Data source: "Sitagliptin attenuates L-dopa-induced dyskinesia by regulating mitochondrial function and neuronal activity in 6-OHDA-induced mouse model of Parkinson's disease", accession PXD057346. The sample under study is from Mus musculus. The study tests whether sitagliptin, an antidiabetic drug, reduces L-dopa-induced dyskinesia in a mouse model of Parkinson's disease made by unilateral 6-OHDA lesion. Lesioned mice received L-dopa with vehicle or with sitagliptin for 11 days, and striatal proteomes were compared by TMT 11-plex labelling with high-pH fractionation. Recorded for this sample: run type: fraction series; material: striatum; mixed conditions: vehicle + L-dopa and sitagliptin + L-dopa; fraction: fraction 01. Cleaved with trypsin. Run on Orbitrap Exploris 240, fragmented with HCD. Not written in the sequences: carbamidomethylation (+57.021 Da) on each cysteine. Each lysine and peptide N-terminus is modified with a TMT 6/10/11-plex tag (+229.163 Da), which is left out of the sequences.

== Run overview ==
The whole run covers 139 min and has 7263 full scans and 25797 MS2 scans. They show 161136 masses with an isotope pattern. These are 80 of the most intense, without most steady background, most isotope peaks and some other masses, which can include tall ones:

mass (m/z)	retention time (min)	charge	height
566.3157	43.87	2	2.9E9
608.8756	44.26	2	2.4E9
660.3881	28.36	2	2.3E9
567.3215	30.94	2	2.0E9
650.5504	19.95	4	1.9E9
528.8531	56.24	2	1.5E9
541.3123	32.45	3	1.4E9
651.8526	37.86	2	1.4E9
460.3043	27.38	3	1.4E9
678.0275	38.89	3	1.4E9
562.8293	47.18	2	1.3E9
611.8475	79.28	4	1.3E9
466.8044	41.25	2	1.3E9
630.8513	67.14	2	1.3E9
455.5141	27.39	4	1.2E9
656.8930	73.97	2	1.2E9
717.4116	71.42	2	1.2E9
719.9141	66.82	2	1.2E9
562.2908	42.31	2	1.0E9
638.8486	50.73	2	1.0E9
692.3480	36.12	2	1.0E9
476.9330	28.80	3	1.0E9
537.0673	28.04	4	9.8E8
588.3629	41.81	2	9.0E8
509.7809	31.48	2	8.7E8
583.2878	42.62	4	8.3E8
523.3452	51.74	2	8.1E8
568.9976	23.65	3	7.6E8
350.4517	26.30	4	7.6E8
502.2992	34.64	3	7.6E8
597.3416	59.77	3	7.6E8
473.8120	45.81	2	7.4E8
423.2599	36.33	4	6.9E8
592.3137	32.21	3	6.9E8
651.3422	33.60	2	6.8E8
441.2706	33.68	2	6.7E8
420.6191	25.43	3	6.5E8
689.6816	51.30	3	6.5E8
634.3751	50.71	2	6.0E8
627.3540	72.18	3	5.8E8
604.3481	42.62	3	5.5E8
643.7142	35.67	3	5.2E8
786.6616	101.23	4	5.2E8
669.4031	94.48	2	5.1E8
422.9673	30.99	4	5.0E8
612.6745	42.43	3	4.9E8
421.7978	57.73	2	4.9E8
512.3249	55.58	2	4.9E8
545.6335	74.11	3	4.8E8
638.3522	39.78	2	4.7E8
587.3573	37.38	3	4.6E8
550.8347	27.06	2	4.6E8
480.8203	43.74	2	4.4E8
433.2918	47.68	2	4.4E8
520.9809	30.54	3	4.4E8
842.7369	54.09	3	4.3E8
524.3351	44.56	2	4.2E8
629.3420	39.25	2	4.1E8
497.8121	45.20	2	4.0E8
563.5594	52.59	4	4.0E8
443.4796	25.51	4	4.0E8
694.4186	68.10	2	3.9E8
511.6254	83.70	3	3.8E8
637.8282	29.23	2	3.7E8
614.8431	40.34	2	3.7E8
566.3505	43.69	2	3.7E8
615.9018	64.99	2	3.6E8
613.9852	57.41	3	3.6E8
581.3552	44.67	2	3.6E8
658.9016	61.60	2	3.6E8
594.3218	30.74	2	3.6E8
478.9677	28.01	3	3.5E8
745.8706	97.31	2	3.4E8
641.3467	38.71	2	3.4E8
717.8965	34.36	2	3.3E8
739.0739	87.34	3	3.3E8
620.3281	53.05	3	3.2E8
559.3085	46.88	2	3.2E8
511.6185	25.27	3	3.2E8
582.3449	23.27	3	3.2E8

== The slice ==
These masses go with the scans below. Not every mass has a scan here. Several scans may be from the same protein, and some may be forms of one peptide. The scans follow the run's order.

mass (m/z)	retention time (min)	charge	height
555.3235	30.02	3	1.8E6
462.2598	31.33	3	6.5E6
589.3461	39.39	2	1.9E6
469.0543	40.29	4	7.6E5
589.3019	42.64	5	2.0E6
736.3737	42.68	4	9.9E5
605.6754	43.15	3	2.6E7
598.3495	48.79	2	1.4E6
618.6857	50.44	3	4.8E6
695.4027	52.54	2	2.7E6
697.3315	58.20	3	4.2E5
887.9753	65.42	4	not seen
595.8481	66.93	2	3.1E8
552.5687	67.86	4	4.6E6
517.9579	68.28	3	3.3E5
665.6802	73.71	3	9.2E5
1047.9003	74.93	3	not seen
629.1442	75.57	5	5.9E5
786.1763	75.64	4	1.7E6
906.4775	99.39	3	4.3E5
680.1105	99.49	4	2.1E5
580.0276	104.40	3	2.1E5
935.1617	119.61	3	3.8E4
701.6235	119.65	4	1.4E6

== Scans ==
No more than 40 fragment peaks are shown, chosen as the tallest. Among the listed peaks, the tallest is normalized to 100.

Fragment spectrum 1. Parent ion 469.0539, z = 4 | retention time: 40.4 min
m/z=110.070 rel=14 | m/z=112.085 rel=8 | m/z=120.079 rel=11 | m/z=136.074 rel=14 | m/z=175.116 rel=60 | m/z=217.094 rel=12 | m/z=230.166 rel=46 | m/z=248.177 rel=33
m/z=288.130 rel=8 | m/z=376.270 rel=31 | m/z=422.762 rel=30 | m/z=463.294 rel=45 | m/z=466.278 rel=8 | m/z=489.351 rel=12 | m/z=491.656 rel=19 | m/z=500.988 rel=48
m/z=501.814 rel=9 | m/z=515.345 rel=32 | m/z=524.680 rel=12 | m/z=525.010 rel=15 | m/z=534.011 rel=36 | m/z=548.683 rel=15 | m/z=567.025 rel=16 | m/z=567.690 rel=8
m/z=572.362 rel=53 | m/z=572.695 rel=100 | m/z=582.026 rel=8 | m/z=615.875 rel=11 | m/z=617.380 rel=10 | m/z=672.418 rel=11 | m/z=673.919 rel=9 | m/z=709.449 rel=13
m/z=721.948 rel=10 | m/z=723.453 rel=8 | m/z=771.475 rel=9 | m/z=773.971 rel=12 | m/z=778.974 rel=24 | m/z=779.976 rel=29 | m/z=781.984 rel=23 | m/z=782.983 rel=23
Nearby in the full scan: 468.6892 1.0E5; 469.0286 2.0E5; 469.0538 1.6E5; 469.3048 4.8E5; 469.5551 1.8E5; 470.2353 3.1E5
Best candidate: AAKDSVKLVVR [99%]
Source protein: Protein lin-7 homolog A (Lin7a, Q8JZS0)
Assigned peaks: 175.12 (y1), 500.99 (b8³⁺), 230.17 (intact tag), 463.29 (b7³⁺), 534.01 (b9³⁺), 515.35 (y7²⁺), 422.76 (b4²⁺), 525.01 (y10³⁺), 466.28 (b5²⁺), 112.09 (imm. R-NH3)

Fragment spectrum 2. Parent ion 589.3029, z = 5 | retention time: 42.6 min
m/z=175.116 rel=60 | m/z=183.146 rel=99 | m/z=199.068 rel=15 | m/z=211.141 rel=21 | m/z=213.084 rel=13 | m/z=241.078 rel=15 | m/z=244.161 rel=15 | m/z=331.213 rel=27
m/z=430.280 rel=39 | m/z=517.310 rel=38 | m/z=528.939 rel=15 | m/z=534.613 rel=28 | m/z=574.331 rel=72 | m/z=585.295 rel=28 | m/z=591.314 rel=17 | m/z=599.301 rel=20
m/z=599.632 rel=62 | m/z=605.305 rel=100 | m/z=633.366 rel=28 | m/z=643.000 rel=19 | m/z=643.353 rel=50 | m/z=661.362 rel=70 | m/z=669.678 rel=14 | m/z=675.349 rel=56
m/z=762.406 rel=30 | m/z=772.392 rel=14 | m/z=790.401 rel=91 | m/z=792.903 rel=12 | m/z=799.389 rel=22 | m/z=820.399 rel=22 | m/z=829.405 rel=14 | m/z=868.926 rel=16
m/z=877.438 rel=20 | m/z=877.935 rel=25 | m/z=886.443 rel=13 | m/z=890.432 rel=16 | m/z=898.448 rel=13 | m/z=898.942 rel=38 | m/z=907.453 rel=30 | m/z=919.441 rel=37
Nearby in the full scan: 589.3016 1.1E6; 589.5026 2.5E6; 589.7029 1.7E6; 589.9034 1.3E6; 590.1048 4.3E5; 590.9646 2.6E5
Best candidate: TVSGSEEPLPDTYRPPEELERRR [99%]
Source protein: Opalin (Opalin, Q7M750)
Assigned peaks: 605.31 (y14³⁺), 183.15 (int. PL-CO), 790.40 (b6), 574.33 (b4), 661.36 (b5), 175.12 (y1), 675.35 (y16³⁺), 643.35 (b5-H2O), 430.28 (b2), 898.94 (y14-NH3²⁺), 517.31 (b3), 919.44 (b7), 907.45 (y14²⁺), 762.41 (a6), 534.61 (y12³⁺), 633.37 (a5), 331.21 (b1), 211.14 (int. PL), 643.00 (y15³⁺), 591.31 (y9²⁺), 244.16 (y3²⁺), 772.39 (b6-H2O), 898.45 (y14-H2O²⁺), 213.08 (int. PD), 792.90 (y12-NH3²⁺)

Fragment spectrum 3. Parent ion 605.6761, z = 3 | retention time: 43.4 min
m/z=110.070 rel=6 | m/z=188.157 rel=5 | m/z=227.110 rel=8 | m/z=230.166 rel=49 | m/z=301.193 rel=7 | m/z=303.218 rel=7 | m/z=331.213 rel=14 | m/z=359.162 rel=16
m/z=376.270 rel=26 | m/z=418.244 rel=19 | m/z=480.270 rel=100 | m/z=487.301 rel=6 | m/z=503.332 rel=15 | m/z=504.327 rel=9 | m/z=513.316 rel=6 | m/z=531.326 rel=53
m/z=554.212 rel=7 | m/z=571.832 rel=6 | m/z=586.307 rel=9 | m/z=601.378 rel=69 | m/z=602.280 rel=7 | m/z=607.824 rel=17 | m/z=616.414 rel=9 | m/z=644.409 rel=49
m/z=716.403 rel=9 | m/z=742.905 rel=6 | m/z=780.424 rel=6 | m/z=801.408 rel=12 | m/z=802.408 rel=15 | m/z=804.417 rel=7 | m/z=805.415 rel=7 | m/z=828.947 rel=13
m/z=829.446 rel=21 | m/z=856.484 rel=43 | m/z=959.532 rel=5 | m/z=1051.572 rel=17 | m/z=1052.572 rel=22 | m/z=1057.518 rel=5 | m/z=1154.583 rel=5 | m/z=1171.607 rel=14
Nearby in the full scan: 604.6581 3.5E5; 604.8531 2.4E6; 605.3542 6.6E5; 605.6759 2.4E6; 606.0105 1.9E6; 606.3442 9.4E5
Best candidate: TSLIPDSRDPQK [99%]
Source protein: Arf-GAP domain and FG repeat-containing protein 2 (Agfg2, Q80WC7)
Assigned peaks: 480.27 (y6²⁺), 601.38 (y3), 531.33 (b3), 644.41 (b4), 230.17 (intact tag), 856.48 (b6), 376.27 (y1), 418.24 (b2), 607.82 (b9²⁺), 359.16 (int. DSR), 503.33 (a3), 1171.61 (y8), 331.21 (b1), 716.40 (y4), 586.31 (y8²⁺), 504.33 (y2), 616.41 (a4), 301.19 (y3²⁺), 303.22 (a1), 742.91 (y11²⁺), 513.32 (b3-H2O), 487.30 (y2-NH3), 1154.58 (y8-NH3), 959.53 (y6)

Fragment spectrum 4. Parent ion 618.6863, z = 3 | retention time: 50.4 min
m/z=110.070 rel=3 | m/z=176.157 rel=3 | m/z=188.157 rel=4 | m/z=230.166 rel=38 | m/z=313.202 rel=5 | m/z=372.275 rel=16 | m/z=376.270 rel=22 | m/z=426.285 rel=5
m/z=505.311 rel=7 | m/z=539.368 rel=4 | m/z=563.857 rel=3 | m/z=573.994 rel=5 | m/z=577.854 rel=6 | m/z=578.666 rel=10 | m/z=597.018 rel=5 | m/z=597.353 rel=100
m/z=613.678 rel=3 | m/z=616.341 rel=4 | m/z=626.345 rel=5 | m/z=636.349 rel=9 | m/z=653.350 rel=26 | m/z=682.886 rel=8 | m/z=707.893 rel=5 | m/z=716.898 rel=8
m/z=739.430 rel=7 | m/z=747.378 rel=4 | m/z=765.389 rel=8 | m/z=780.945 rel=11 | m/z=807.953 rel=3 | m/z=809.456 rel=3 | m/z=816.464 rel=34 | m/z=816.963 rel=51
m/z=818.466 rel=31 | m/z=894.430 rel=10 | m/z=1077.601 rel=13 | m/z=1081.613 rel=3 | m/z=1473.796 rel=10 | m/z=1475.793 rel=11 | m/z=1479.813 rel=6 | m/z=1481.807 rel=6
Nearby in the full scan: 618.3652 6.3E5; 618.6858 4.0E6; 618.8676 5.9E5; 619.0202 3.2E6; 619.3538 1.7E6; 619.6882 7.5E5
Best candidate: M(ox)ILKEEMEK [99%]
Source protein: Dematin (Dmtn, Q9WV69)
Assigned peaks: 597.35 (precursor-CH4SO³⁺), 230.17 (intact tag), 376.27 (y1), 894.43 (y5), 636.35 (y3), 682.89 (y7²⁺), 765.39 (y4), 739.43 (y8²⁺), 505.31 (y2), 426.29 (b2-CH4SO), 626.35 (y6²⁺), 747.38 (y4-H2O), 539.37 (b3-CH4SO)

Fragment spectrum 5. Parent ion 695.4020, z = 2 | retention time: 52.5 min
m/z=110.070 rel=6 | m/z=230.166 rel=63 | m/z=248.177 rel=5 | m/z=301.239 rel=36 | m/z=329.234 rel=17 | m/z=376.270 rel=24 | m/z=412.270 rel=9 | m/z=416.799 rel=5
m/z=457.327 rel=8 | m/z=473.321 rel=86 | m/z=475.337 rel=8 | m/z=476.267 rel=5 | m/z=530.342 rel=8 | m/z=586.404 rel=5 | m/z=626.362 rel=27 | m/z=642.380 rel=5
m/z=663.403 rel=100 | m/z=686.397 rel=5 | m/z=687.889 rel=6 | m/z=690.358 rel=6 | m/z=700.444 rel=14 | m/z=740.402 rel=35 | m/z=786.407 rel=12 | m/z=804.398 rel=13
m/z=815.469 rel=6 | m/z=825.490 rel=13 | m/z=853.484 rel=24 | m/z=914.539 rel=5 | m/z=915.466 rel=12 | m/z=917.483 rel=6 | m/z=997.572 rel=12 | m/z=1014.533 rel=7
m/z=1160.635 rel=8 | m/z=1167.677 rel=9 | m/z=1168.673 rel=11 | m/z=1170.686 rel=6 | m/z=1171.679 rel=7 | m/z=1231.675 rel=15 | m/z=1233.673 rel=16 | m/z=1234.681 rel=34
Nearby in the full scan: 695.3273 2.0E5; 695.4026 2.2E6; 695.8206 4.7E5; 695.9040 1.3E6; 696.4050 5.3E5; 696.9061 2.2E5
Best candidate: VM(ox)VDNIPK [99%]
Source protein: Exocyst complex component 6B (Exoc6b, A6H5Z3)
Assigned peaks: 663.40 (precursor-CH4SO²⁺), 473.32 (y2), 230.17 (intact tag), 301.24 (a1), 740.40 (b5-CH4SO), 626.36 (b4-CH4SO), 376.27 (y1), 853.48 (b6-CH4SO), 329.23 (b1), 700.44 (y4), 804.40 (b5), 997.57 (y7-CH4SO), 412.27 (b2-CH4SO), 1014.53 (b7), 815.47 (y5), 917.48 (b6), 690.36 (b4), 586.40 (y3), 476.27 (b2), 914.54 (y6), 686.40 (precursor-H2O²⁺)

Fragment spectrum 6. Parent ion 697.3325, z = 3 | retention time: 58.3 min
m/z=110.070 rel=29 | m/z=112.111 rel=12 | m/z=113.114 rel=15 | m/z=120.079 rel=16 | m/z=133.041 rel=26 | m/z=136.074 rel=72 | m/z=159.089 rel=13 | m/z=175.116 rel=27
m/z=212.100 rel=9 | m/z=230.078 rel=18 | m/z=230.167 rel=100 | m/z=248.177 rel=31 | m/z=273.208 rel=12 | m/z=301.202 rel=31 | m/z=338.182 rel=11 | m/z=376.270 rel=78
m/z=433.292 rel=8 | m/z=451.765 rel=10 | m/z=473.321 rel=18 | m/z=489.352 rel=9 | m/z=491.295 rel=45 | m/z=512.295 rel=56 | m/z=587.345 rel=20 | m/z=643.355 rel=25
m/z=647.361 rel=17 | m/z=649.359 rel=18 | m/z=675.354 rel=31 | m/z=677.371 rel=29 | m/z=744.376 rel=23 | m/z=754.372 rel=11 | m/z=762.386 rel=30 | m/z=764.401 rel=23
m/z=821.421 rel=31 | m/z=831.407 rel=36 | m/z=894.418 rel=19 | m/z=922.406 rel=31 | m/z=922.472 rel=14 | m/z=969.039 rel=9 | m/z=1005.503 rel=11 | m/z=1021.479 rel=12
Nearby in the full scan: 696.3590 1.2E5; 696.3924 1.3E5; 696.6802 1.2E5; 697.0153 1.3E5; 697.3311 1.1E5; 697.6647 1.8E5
Best candidate: APNYSCVM(ox)TGSWDK [99%]
Source protein: mRNA export factor (Rae1, Q8C570)
Assigned peaks: 230.17 (intact tag), 376.27 (y1), 136.07 (imm. Y), 512.30 (b3), 491.30 (y2), 922.41 (b6), 821.42 (y5), 301.20 (b1), 675.35 (b4), 762.39 (b5), 677.37 (y3), 133.04 (imm. C(cam)), 764.40 (y4), 744.38 (b5-H2O), 894.42 (a6), 647.36 (a4), 922.47 (y6), 159.09 (imm. W), 273.21 (a1), 1021.48 (b7), 1005.50 (y7-CH4SO), 212.10 (int. PN)

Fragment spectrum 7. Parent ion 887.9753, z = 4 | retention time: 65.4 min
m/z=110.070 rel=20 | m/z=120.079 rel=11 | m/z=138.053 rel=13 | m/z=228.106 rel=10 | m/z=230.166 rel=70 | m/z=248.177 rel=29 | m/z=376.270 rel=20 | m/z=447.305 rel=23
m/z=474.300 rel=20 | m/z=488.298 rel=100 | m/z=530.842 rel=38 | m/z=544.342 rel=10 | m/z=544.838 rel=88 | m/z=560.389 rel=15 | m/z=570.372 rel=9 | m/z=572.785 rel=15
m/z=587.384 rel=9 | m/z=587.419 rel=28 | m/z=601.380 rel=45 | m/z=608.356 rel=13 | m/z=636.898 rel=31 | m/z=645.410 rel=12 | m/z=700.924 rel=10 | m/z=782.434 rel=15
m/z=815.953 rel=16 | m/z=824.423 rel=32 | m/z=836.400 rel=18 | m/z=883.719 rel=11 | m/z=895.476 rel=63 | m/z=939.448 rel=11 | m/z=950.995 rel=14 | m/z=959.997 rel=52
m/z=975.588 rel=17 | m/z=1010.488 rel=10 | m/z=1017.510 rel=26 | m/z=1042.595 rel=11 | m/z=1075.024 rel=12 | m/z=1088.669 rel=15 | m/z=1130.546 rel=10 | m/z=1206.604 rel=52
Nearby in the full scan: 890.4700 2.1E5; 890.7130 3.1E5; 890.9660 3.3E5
Best candidate: KPYQLIAQDN(deam)EPEKPVADSETKM [99%]
Source protein: Excitatory amino acid transporter 1 (Slc1a3, P56564)
Assigned peaks: 488.30 (b4²⁺), 544.84 (b5²⁺), 230.17 (intact tag), 895.48 (y12²⁺), 960.00 (y13²⁺), 1206.60 (y9), 601.38 (b6²⁺), 824.42 (y5), 636.90 (b7²⁺), 587.42 (b1), 1017.51 (y14²⁺), 975.59 (b4), 815.95 (b10²⁺), 1088.67 (b5), 782.43 (y10²⁺), 951.00 (y13-H2O²⁺), 608.36 (y3), 1075.02 (y15²⁺), 883.72 (precursor-NH3⁴⁺), 939.45 (y6), 1130.55 (y16-NH3²⁺), 1010.49 (y7), 700.92 (b8²⁺)

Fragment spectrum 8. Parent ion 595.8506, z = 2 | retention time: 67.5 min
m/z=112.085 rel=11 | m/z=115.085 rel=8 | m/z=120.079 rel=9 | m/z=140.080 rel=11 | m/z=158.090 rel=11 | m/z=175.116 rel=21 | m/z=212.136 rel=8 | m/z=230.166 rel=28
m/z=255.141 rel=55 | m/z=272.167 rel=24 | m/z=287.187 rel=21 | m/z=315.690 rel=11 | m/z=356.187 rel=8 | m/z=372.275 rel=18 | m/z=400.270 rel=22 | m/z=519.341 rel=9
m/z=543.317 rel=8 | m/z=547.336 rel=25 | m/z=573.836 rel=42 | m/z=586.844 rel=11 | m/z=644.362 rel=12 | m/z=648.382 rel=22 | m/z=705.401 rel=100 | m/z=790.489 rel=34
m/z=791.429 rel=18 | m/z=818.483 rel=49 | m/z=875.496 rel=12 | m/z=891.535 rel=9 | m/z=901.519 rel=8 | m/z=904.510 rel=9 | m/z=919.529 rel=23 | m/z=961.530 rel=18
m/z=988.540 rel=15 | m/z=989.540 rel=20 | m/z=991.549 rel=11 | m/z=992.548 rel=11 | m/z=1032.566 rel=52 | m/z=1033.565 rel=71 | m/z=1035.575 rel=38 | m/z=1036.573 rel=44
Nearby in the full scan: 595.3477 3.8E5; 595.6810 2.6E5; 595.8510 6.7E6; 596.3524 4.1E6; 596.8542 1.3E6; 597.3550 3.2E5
Best candidate: GLFTGLTPR [99%]
Source protein: Mitochondrial carrier homolog 2 (Mtch2, Q791V5)
Assigned peaks: 705.40 (b5), 255.14 (y2-NH3), 818.48 (b6), 790.49 (a6), 230.17 (intact tag), 547.34 (b3), 272.17 (y2), 919.53 (b7), 648.38 (b4), 400.27 (b2), 175.12 (y1), 287.19 (b1), 791.43 (y7), 372.28 (a2), 644.36 (y6), 112.09 (imm. R-NH3), 586.84 (precursor-H2O²⁺), 158.09 (y1-NH3), 120.08 (imm. F), 904.51 (y8), 891.54 (a7), 519.34 (a3), 543.32 (y5), 901.52 (b7-H2O), 356.19 (y3-NH3)

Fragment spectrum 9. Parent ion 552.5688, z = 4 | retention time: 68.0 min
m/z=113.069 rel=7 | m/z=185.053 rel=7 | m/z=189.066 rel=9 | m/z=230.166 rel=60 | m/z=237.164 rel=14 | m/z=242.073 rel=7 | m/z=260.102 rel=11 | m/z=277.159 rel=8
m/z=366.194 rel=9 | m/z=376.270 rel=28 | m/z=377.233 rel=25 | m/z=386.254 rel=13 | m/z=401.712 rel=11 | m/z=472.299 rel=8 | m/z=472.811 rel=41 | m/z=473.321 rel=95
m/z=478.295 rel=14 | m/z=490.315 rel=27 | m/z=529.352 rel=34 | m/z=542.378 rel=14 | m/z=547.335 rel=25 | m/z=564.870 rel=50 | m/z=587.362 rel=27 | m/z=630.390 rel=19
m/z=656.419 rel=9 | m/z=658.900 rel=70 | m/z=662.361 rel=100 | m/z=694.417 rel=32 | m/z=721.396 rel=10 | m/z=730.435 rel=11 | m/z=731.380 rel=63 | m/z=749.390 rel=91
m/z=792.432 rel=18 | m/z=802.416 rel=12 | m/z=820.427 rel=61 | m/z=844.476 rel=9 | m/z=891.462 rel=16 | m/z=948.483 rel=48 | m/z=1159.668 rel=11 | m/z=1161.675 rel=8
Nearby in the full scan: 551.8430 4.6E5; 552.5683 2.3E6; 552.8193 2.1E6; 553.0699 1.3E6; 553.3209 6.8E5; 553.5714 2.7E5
Best candidate: FLGDSAAGMAIKNPK [99%]
Source protein: Hypoxia up-regulated protein 1 (Hyou1, Q9JKR6)
Assigned peaks: 662.36 (b4), 473.32 (y2), 749.39 (b5), 658.90 (y8²⁺), 731.38 (b5-H2O), 820.43 (b6), 230.17 (intact tag), 564.87 (y6²⁺), 948.48 (b8), 472.81 (y4²⁺), 529.35 (y5²⁺), 694.42 (y9²⁺), 376.27 (y1), 490.32 (b2), 587.36 (y3), 547.34 (b3), 377.23 (b1), 630.39 (y7²⁺), 792.43 (a6), 891.46 (b7), 542.38 (int. AIK), 237.16 (y2²⁺), 802.42 (b6-H2O), 260.10 (int. AGM), 721.40 (a5), 656.42 (int. AIKN), 189.07 (int. GM), 472.30 (int. KN)

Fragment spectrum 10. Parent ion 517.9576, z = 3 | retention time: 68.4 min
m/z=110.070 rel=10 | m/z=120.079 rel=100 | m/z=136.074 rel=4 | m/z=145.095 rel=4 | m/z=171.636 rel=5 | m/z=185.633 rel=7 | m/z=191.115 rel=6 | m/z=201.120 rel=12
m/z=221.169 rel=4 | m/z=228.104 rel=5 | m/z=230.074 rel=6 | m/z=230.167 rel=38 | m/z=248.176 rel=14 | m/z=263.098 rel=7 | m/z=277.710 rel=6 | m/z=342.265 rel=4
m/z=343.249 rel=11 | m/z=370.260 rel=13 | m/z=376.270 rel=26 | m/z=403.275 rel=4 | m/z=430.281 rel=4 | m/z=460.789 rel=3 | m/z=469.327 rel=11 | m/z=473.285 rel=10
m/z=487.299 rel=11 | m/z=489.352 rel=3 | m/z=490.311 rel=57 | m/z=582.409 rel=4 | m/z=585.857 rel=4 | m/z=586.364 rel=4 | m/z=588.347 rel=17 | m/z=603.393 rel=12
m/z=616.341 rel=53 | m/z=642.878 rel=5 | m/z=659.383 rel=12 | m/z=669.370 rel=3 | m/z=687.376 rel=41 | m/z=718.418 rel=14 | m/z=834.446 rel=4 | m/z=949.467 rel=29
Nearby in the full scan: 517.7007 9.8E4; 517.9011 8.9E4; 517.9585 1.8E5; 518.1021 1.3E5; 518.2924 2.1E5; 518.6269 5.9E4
Best candidate: LSGEAFDINK [99%]
Source protein: Gem-associated protein 5 (Gemin5, Q8BX17)
Assigned peaks: 120.08 (imm. F), 490.31 (y2), 616.34 (b4), 687.38 (b5), 230.17 (intact tag), 949.47 (b7), 376.27 (y1), 588.35 (a4), 718.42 (y4), 659.38 (a5), 603.39 (y3), 487.30 (b3), 343.25 (b1), 473.29 (y2-NH3), 263.10 (int. FD), 586.36 (y3-NH3), 834.45 (b6), 430.28 (b2), 669.37 (b5-H2O)

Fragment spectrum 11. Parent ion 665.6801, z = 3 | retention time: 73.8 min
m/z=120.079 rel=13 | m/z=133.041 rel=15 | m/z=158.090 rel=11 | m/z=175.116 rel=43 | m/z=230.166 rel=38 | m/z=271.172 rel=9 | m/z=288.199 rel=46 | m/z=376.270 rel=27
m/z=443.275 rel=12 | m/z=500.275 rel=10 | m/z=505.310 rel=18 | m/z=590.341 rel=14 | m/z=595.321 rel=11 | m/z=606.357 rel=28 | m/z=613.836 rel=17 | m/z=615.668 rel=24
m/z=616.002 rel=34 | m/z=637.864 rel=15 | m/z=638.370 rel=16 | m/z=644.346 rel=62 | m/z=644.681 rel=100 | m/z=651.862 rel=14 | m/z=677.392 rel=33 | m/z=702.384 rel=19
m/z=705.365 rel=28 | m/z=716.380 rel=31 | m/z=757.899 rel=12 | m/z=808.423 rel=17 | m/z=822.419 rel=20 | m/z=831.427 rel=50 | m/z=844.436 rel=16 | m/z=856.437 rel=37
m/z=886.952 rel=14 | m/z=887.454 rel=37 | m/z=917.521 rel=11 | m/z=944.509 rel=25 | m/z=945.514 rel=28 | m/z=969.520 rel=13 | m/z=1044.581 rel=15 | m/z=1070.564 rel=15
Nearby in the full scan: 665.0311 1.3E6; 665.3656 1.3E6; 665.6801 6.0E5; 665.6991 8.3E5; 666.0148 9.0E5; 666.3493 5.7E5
Best candidate: GVGFDRTLGGLEM(ox)ELR [99%]
Source protein: Hypoxia up-regulated protein 1 (Hyou1, Q9JKR6)
Assigned peaks: 644.68 (precursor-CH4SO³⁺+i), 644.35 (precursor-CH4SO³⁺), 288.20 (y2), 175.12 (y1), 230.17 (intact tag), 856.44 (y8-CH4SO), 716.38 (b12²⁺), 945.51 (b7-H2O+i), 705.37 (b5), 944.51 (b7-H2O), 844.44 (b6-NH3), 1070.56 (y10-CH4SO), 651.86 (b11²⁺), 590.34 (b4), 969.52 (y9-CH4SO), 120.08 (imm. F), 443.28 (b3), 158.09 (y1-NH3), 595.32 (b10²⁺), 500.28 (y4-CH4SO), 271.17 (y2-NH3)

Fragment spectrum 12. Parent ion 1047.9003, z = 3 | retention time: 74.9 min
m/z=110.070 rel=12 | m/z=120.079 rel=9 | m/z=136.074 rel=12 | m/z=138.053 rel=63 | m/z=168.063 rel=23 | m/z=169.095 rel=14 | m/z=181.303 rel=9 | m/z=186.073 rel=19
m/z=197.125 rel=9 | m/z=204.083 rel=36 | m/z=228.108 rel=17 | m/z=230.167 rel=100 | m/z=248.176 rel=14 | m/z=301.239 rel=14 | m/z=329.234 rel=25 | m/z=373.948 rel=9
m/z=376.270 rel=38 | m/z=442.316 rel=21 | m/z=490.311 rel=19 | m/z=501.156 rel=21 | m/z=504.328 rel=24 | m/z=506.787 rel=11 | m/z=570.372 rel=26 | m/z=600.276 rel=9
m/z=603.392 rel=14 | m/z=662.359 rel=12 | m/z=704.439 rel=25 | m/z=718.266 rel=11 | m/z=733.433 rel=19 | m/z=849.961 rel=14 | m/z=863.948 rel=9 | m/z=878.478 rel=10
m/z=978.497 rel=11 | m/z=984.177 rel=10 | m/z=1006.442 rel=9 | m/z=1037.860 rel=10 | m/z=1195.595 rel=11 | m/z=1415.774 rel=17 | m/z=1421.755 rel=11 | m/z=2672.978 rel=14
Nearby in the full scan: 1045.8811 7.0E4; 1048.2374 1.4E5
Best candidate: VLQYYQESEKPEELGSVTVQK [90%]
Source protein: Mitochondrial carrier homolog 2 (Mtch2, Q791V5)
Assigned peaks: 230.17 (intact tag), 376.27 (y1), 570.37 (b3), 329.23 (b1), 704.44 (y4), 504.33 (y2), 442.32 (b2), 733.43 (b4), 1415.77 (y11), 301.24 (a1), 603.39 (y3), 136.07 (imm. Y), 878.48 (b5-H2O)

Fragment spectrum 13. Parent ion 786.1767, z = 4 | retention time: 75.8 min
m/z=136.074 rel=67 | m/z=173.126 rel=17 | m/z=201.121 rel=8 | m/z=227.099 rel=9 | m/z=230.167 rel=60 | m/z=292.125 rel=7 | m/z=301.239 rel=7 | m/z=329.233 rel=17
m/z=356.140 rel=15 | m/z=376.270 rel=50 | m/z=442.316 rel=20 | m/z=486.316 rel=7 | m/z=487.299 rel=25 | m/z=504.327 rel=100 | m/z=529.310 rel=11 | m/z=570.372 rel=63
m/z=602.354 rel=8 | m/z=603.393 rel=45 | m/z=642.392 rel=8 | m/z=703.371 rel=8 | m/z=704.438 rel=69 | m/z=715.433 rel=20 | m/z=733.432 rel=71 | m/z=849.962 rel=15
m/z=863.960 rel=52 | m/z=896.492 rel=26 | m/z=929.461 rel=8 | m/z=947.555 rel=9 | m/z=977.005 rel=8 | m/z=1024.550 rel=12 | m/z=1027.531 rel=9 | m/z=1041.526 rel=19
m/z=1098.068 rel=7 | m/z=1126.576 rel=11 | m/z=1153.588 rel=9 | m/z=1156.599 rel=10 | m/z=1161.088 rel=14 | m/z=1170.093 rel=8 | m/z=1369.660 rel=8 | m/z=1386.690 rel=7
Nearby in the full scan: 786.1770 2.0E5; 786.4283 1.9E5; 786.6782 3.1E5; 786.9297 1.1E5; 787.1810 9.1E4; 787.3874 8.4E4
Same neutral mass as scan 12, in a different charge state. The peaks in common include that scan's b1, b2, b3, b4, y1, y2, y3 and y4.
Best candidate: VLQYYQESEKPEELGSVTVQK [99%]
Source protein: Mitochondrial carrier homolog 2 (Mtch2, Q791V5)
Assigned peaks: 504.33 (y2), 733.43 (b4), 704.44 (y4), 136.07 (imm. Y), 570.37 (b3), 230.17 (intact tag), 863.96 (b10²⁺), 376.27 (y1), 603.39 (y3), 896.49 (b5), 487.30 (y2-NH3), 442.32 (b2), 1041.53 (b13²⁺), 329.23 (b1), 173.13 (int. VT-CO), 356.14 (int. PEE), 1161.09 (b16-H2O²⁺), 1024.55 (b6), 1126.58 (b15²⁺), 1153.59 (b7), 227.10 (int. PE), 947.56 (y7), 1369.66 (b9), 1170.09 (b16²⁺), 977.01 (b12²⁺), 201.12 (int. VT), 703.37 (int. ESEK), 1098.07 (b14²⁺), 292.13 (int. QY), 486.32 (y2-H2O), 301.24 (a1)

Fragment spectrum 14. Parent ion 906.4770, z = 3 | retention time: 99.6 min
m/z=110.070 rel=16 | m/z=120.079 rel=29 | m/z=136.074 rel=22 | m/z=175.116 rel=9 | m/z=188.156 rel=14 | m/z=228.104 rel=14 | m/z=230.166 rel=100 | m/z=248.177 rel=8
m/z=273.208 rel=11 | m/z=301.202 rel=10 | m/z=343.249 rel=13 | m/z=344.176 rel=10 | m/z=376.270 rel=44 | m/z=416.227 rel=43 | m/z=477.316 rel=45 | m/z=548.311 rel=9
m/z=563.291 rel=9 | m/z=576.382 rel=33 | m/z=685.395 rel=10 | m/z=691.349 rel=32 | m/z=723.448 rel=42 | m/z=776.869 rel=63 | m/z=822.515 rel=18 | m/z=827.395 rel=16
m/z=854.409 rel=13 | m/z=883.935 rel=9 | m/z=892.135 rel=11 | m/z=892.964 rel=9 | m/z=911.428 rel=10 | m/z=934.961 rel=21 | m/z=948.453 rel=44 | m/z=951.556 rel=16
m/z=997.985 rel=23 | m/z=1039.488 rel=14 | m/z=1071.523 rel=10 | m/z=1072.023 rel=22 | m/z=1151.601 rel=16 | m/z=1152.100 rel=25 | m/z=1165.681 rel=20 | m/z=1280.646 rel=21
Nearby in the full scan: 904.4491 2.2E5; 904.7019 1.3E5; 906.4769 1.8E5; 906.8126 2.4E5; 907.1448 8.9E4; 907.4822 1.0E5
Best candidate: ADFQYGQRELDTIEVFVTK [99%]
Source protein: Alpha/beta hydrolase domain-containing protein 17A (Abhd17a, Q99JW1)
Assigned peaks: 230.17 (intact tag), 776.87 (b11²⁺), 477.32 (y2), 376.27 (y1), 948.45 (b14²⁺), 416.23 (b2), 723.45 (y4), 576.38 (y3), 691.35 (b4), 120.08 (imm. F), 1152.10 (y17²⁺+i), 997.99 (b15²⁺), 1072.02 (b16²⁺+i), 136.07 (imm. Y), 1165.68 (y8), 822.52 (y5), 951.56 (y6), 1151.60 (y17²⁺), 827.40 (b12²⁺), 1039.49 (b7), 854.41 (b5), 273.21 (a1), 301.20 (b1), 1071.52 (b16²⁺), 344.18 (int. TIE), 911.43 (b6), 883.94 (b13²⁺), 563.29 (b3)

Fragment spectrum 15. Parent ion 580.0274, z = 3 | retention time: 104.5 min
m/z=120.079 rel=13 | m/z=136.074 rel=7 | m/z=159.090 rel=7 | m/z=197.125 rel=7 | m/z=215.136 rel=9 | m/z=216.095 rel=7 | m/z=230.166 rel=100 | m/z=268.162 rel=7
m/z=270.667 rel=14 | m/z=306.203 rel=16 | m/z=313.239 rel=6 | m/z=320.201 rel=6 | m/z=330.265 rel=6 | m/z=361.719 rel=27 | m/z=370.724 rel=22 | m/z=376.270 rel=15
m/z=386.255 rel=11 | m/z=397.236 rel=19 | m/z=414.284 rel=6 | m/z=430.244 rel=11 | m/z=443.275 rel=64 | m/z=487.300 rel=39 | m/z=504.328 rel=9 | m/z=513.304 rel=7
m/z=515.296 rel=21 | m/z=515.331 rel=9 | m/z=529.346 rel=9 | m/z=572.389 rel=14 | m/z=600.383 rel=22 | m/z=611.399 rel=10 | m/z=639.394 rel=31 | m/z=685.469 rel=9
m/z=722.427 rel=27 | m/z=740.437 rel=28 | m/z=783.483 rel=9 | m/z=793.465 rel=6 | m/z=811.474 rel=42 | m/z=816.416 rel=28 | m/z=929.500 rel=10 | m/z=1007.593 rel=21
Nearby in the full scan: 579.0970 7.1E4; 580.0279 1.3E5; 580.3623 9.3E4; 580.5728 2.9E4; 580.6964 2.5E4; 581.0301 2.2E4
Best candidate: VNPVTALTLLE(-h2o)K [90%]
Source protein: Exocyst complex component 6B (Exoc6b, A6H5Z3)
Assigned peaks: 230.17 (intact tag), 443.28 (b2), 811.47 (b6), 487.30 (y2), 639.39 (b4), 740.44 (b5), 722.43 (b5-H2O), 600.38 (y3), 1007.59 (b8-H2O), 376.27 (y1), 611.40 (a4), 215.14 (int. LT), 783.48 (a6), 197.13 (int. PV), 793.47 (b6-H2O)

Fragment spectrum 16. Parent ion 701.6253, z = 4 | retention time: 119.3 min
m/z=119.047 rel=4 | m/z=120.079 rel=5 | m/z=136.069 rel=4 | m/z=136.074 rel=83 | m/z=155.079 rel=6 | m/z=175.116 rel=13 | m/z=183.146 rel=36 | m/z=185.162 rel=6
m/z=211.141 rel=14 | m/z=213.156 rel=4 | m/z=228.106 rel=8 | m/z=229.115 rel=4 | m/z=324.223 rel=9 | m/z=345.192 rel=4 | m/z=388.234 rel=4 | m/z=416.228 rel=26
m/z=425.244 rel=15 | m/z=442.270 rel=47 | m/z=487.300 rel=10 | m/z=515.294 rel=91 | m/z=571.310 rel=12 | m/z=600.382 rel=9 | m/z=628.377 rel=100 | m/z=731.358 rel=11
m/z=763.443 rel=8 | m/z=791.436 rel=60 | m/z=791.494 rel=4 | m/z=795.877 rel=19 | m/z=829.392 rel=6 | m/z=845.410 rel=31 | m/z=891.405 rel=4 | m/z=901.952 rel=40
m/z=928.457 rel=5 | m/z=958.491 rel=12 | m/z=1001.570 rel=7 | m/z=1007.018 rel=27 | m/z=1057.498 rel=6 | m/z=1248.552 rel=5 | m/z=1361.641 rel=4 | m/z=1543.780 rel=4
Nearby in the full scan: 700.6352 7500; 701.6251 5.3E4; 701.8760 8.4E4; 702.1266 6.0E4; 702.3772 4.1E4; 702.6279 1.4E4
Best candidate: DAVIYPILVEFTREVEEEPGLR [99%]
Source protein: Hypoxia up-regulated protein 1 (Hyou1, Q9JKR6)
Assigned peaks: 628.38 (b4), 515.29 (b3), 136.07 (imm. Y), 791.44 (b5), 442.27 (y4), 901.95 (y15²⁺), 183.15 (int. PI-CO), 845.41 (y14²⁺), 1007.02 (y17²⁺), 416.23 (b2), 795.88 (y13²⁺), 425.24 (y4-NH3), 211.14 (int. PI), 175.12 (y1), 571.31 (y5), 958.49 (y16²⁺), 731.36 (y12²⁺), 487.30 (a3), 600.38 (a4), 324.22 (int. PIL), 763.44 (a5), 1001.57 (b7), 1057.50 (y9), 155.08 (int. PG), 185.16 (int. VI-CO), 829.39 (y7), 928.46 (y8), 120.08 (imm. F), 229.12 (int. VE), 213.16 (int. VI), 345.19 (b1), 388.23 (a2)

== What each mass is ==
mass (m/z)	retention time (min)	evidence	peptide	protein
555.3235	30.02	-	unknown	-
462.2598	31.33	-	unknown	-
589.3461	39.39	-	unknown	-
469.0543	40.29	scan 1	AAKDSVKLVVR	Lin7a
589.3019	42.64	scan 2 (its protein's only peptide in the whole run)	TVSGSEEPLPDTYRPPEELERRR	Opalin (rests on one peptide)
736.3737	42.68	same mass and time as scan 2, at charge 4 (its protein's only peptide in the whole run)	TVSGSEEPLPDTYRPPEELERRR	Opalin (rests on one peptide)
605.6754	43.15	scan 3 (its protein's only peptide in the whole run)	TSLIPDSRDPQK	Agfg2 (rests on one peptide)
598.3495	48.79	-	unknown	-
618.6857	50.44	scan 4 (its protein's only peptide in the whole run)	M(ox)ILKEEMEK	Dmtn (rests on one peptide)
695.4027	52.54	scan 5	VM(ox)VDNIPK	Exoc6b
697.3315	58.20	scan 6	APNYSCVM(ox)TGSWDK	Rae1
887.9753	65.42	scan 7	KPYQLIAQDN(deam)EPEKPVADSETKM	Slc1a3
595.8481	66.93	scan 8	GLFTGLTPR	Mtch2
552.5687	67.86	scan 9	FLGDSAAGMAIKNPK	Hyou1
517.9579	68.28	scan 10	LSGEAFDINK	Gemin5
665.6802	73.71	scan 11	GVGFDRTLGGLEM(ox)ELR	Hyou1
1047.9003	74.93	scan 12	VLQYYQESEKPEELGSVTVQK	Mtch2
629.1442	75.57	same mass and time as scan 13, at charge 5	VLQYYQESEKPEELGSVTVQK	Mtch2
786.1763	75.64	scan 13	VLQYYQESEKPEELGSVTVQK	Mtch2
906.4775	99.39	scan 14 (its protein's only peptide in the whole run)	ADFQYGQRELDTIEVFVTK	Abhd17a (rests on one peptide)
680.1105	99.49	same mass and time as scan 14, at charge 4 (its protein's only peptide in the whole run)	ADFQYGQRELDTIEVFVTK	Abhd17a (rests on one peptide)
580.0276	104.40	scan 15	VNPVTALTLLE(-h2o)K	Exoc6b
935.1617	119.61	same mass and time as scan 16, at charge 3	DAVIYPILVEFTREVEEEPGLR	Hyou1
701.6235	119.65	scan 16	DAVIYPILVEFTREVEEEPGLR	Hyou1

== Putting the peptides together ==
- Scans 5 and 15: 2 peptides of Exocyst complex component 6B (Exoc6b, A6H5Z3). These scans cover residues 181-188 and 758-769 of its 810 residues.
- Scans 8, 12 and 13: 2 peptides of Mitochondrial carrier homolog 2 (Mtch2, Q791V5). These scans cover residues 69-77 and 91-111 of its 303 residues.
- Scans 9, 11 and 16: 3 peptides of Hypoxia up-regulated protein 1 (Hyou1, Q9JKR6). These scans cover residues 80-94, 263-278 and 439-460 of its 999 residues.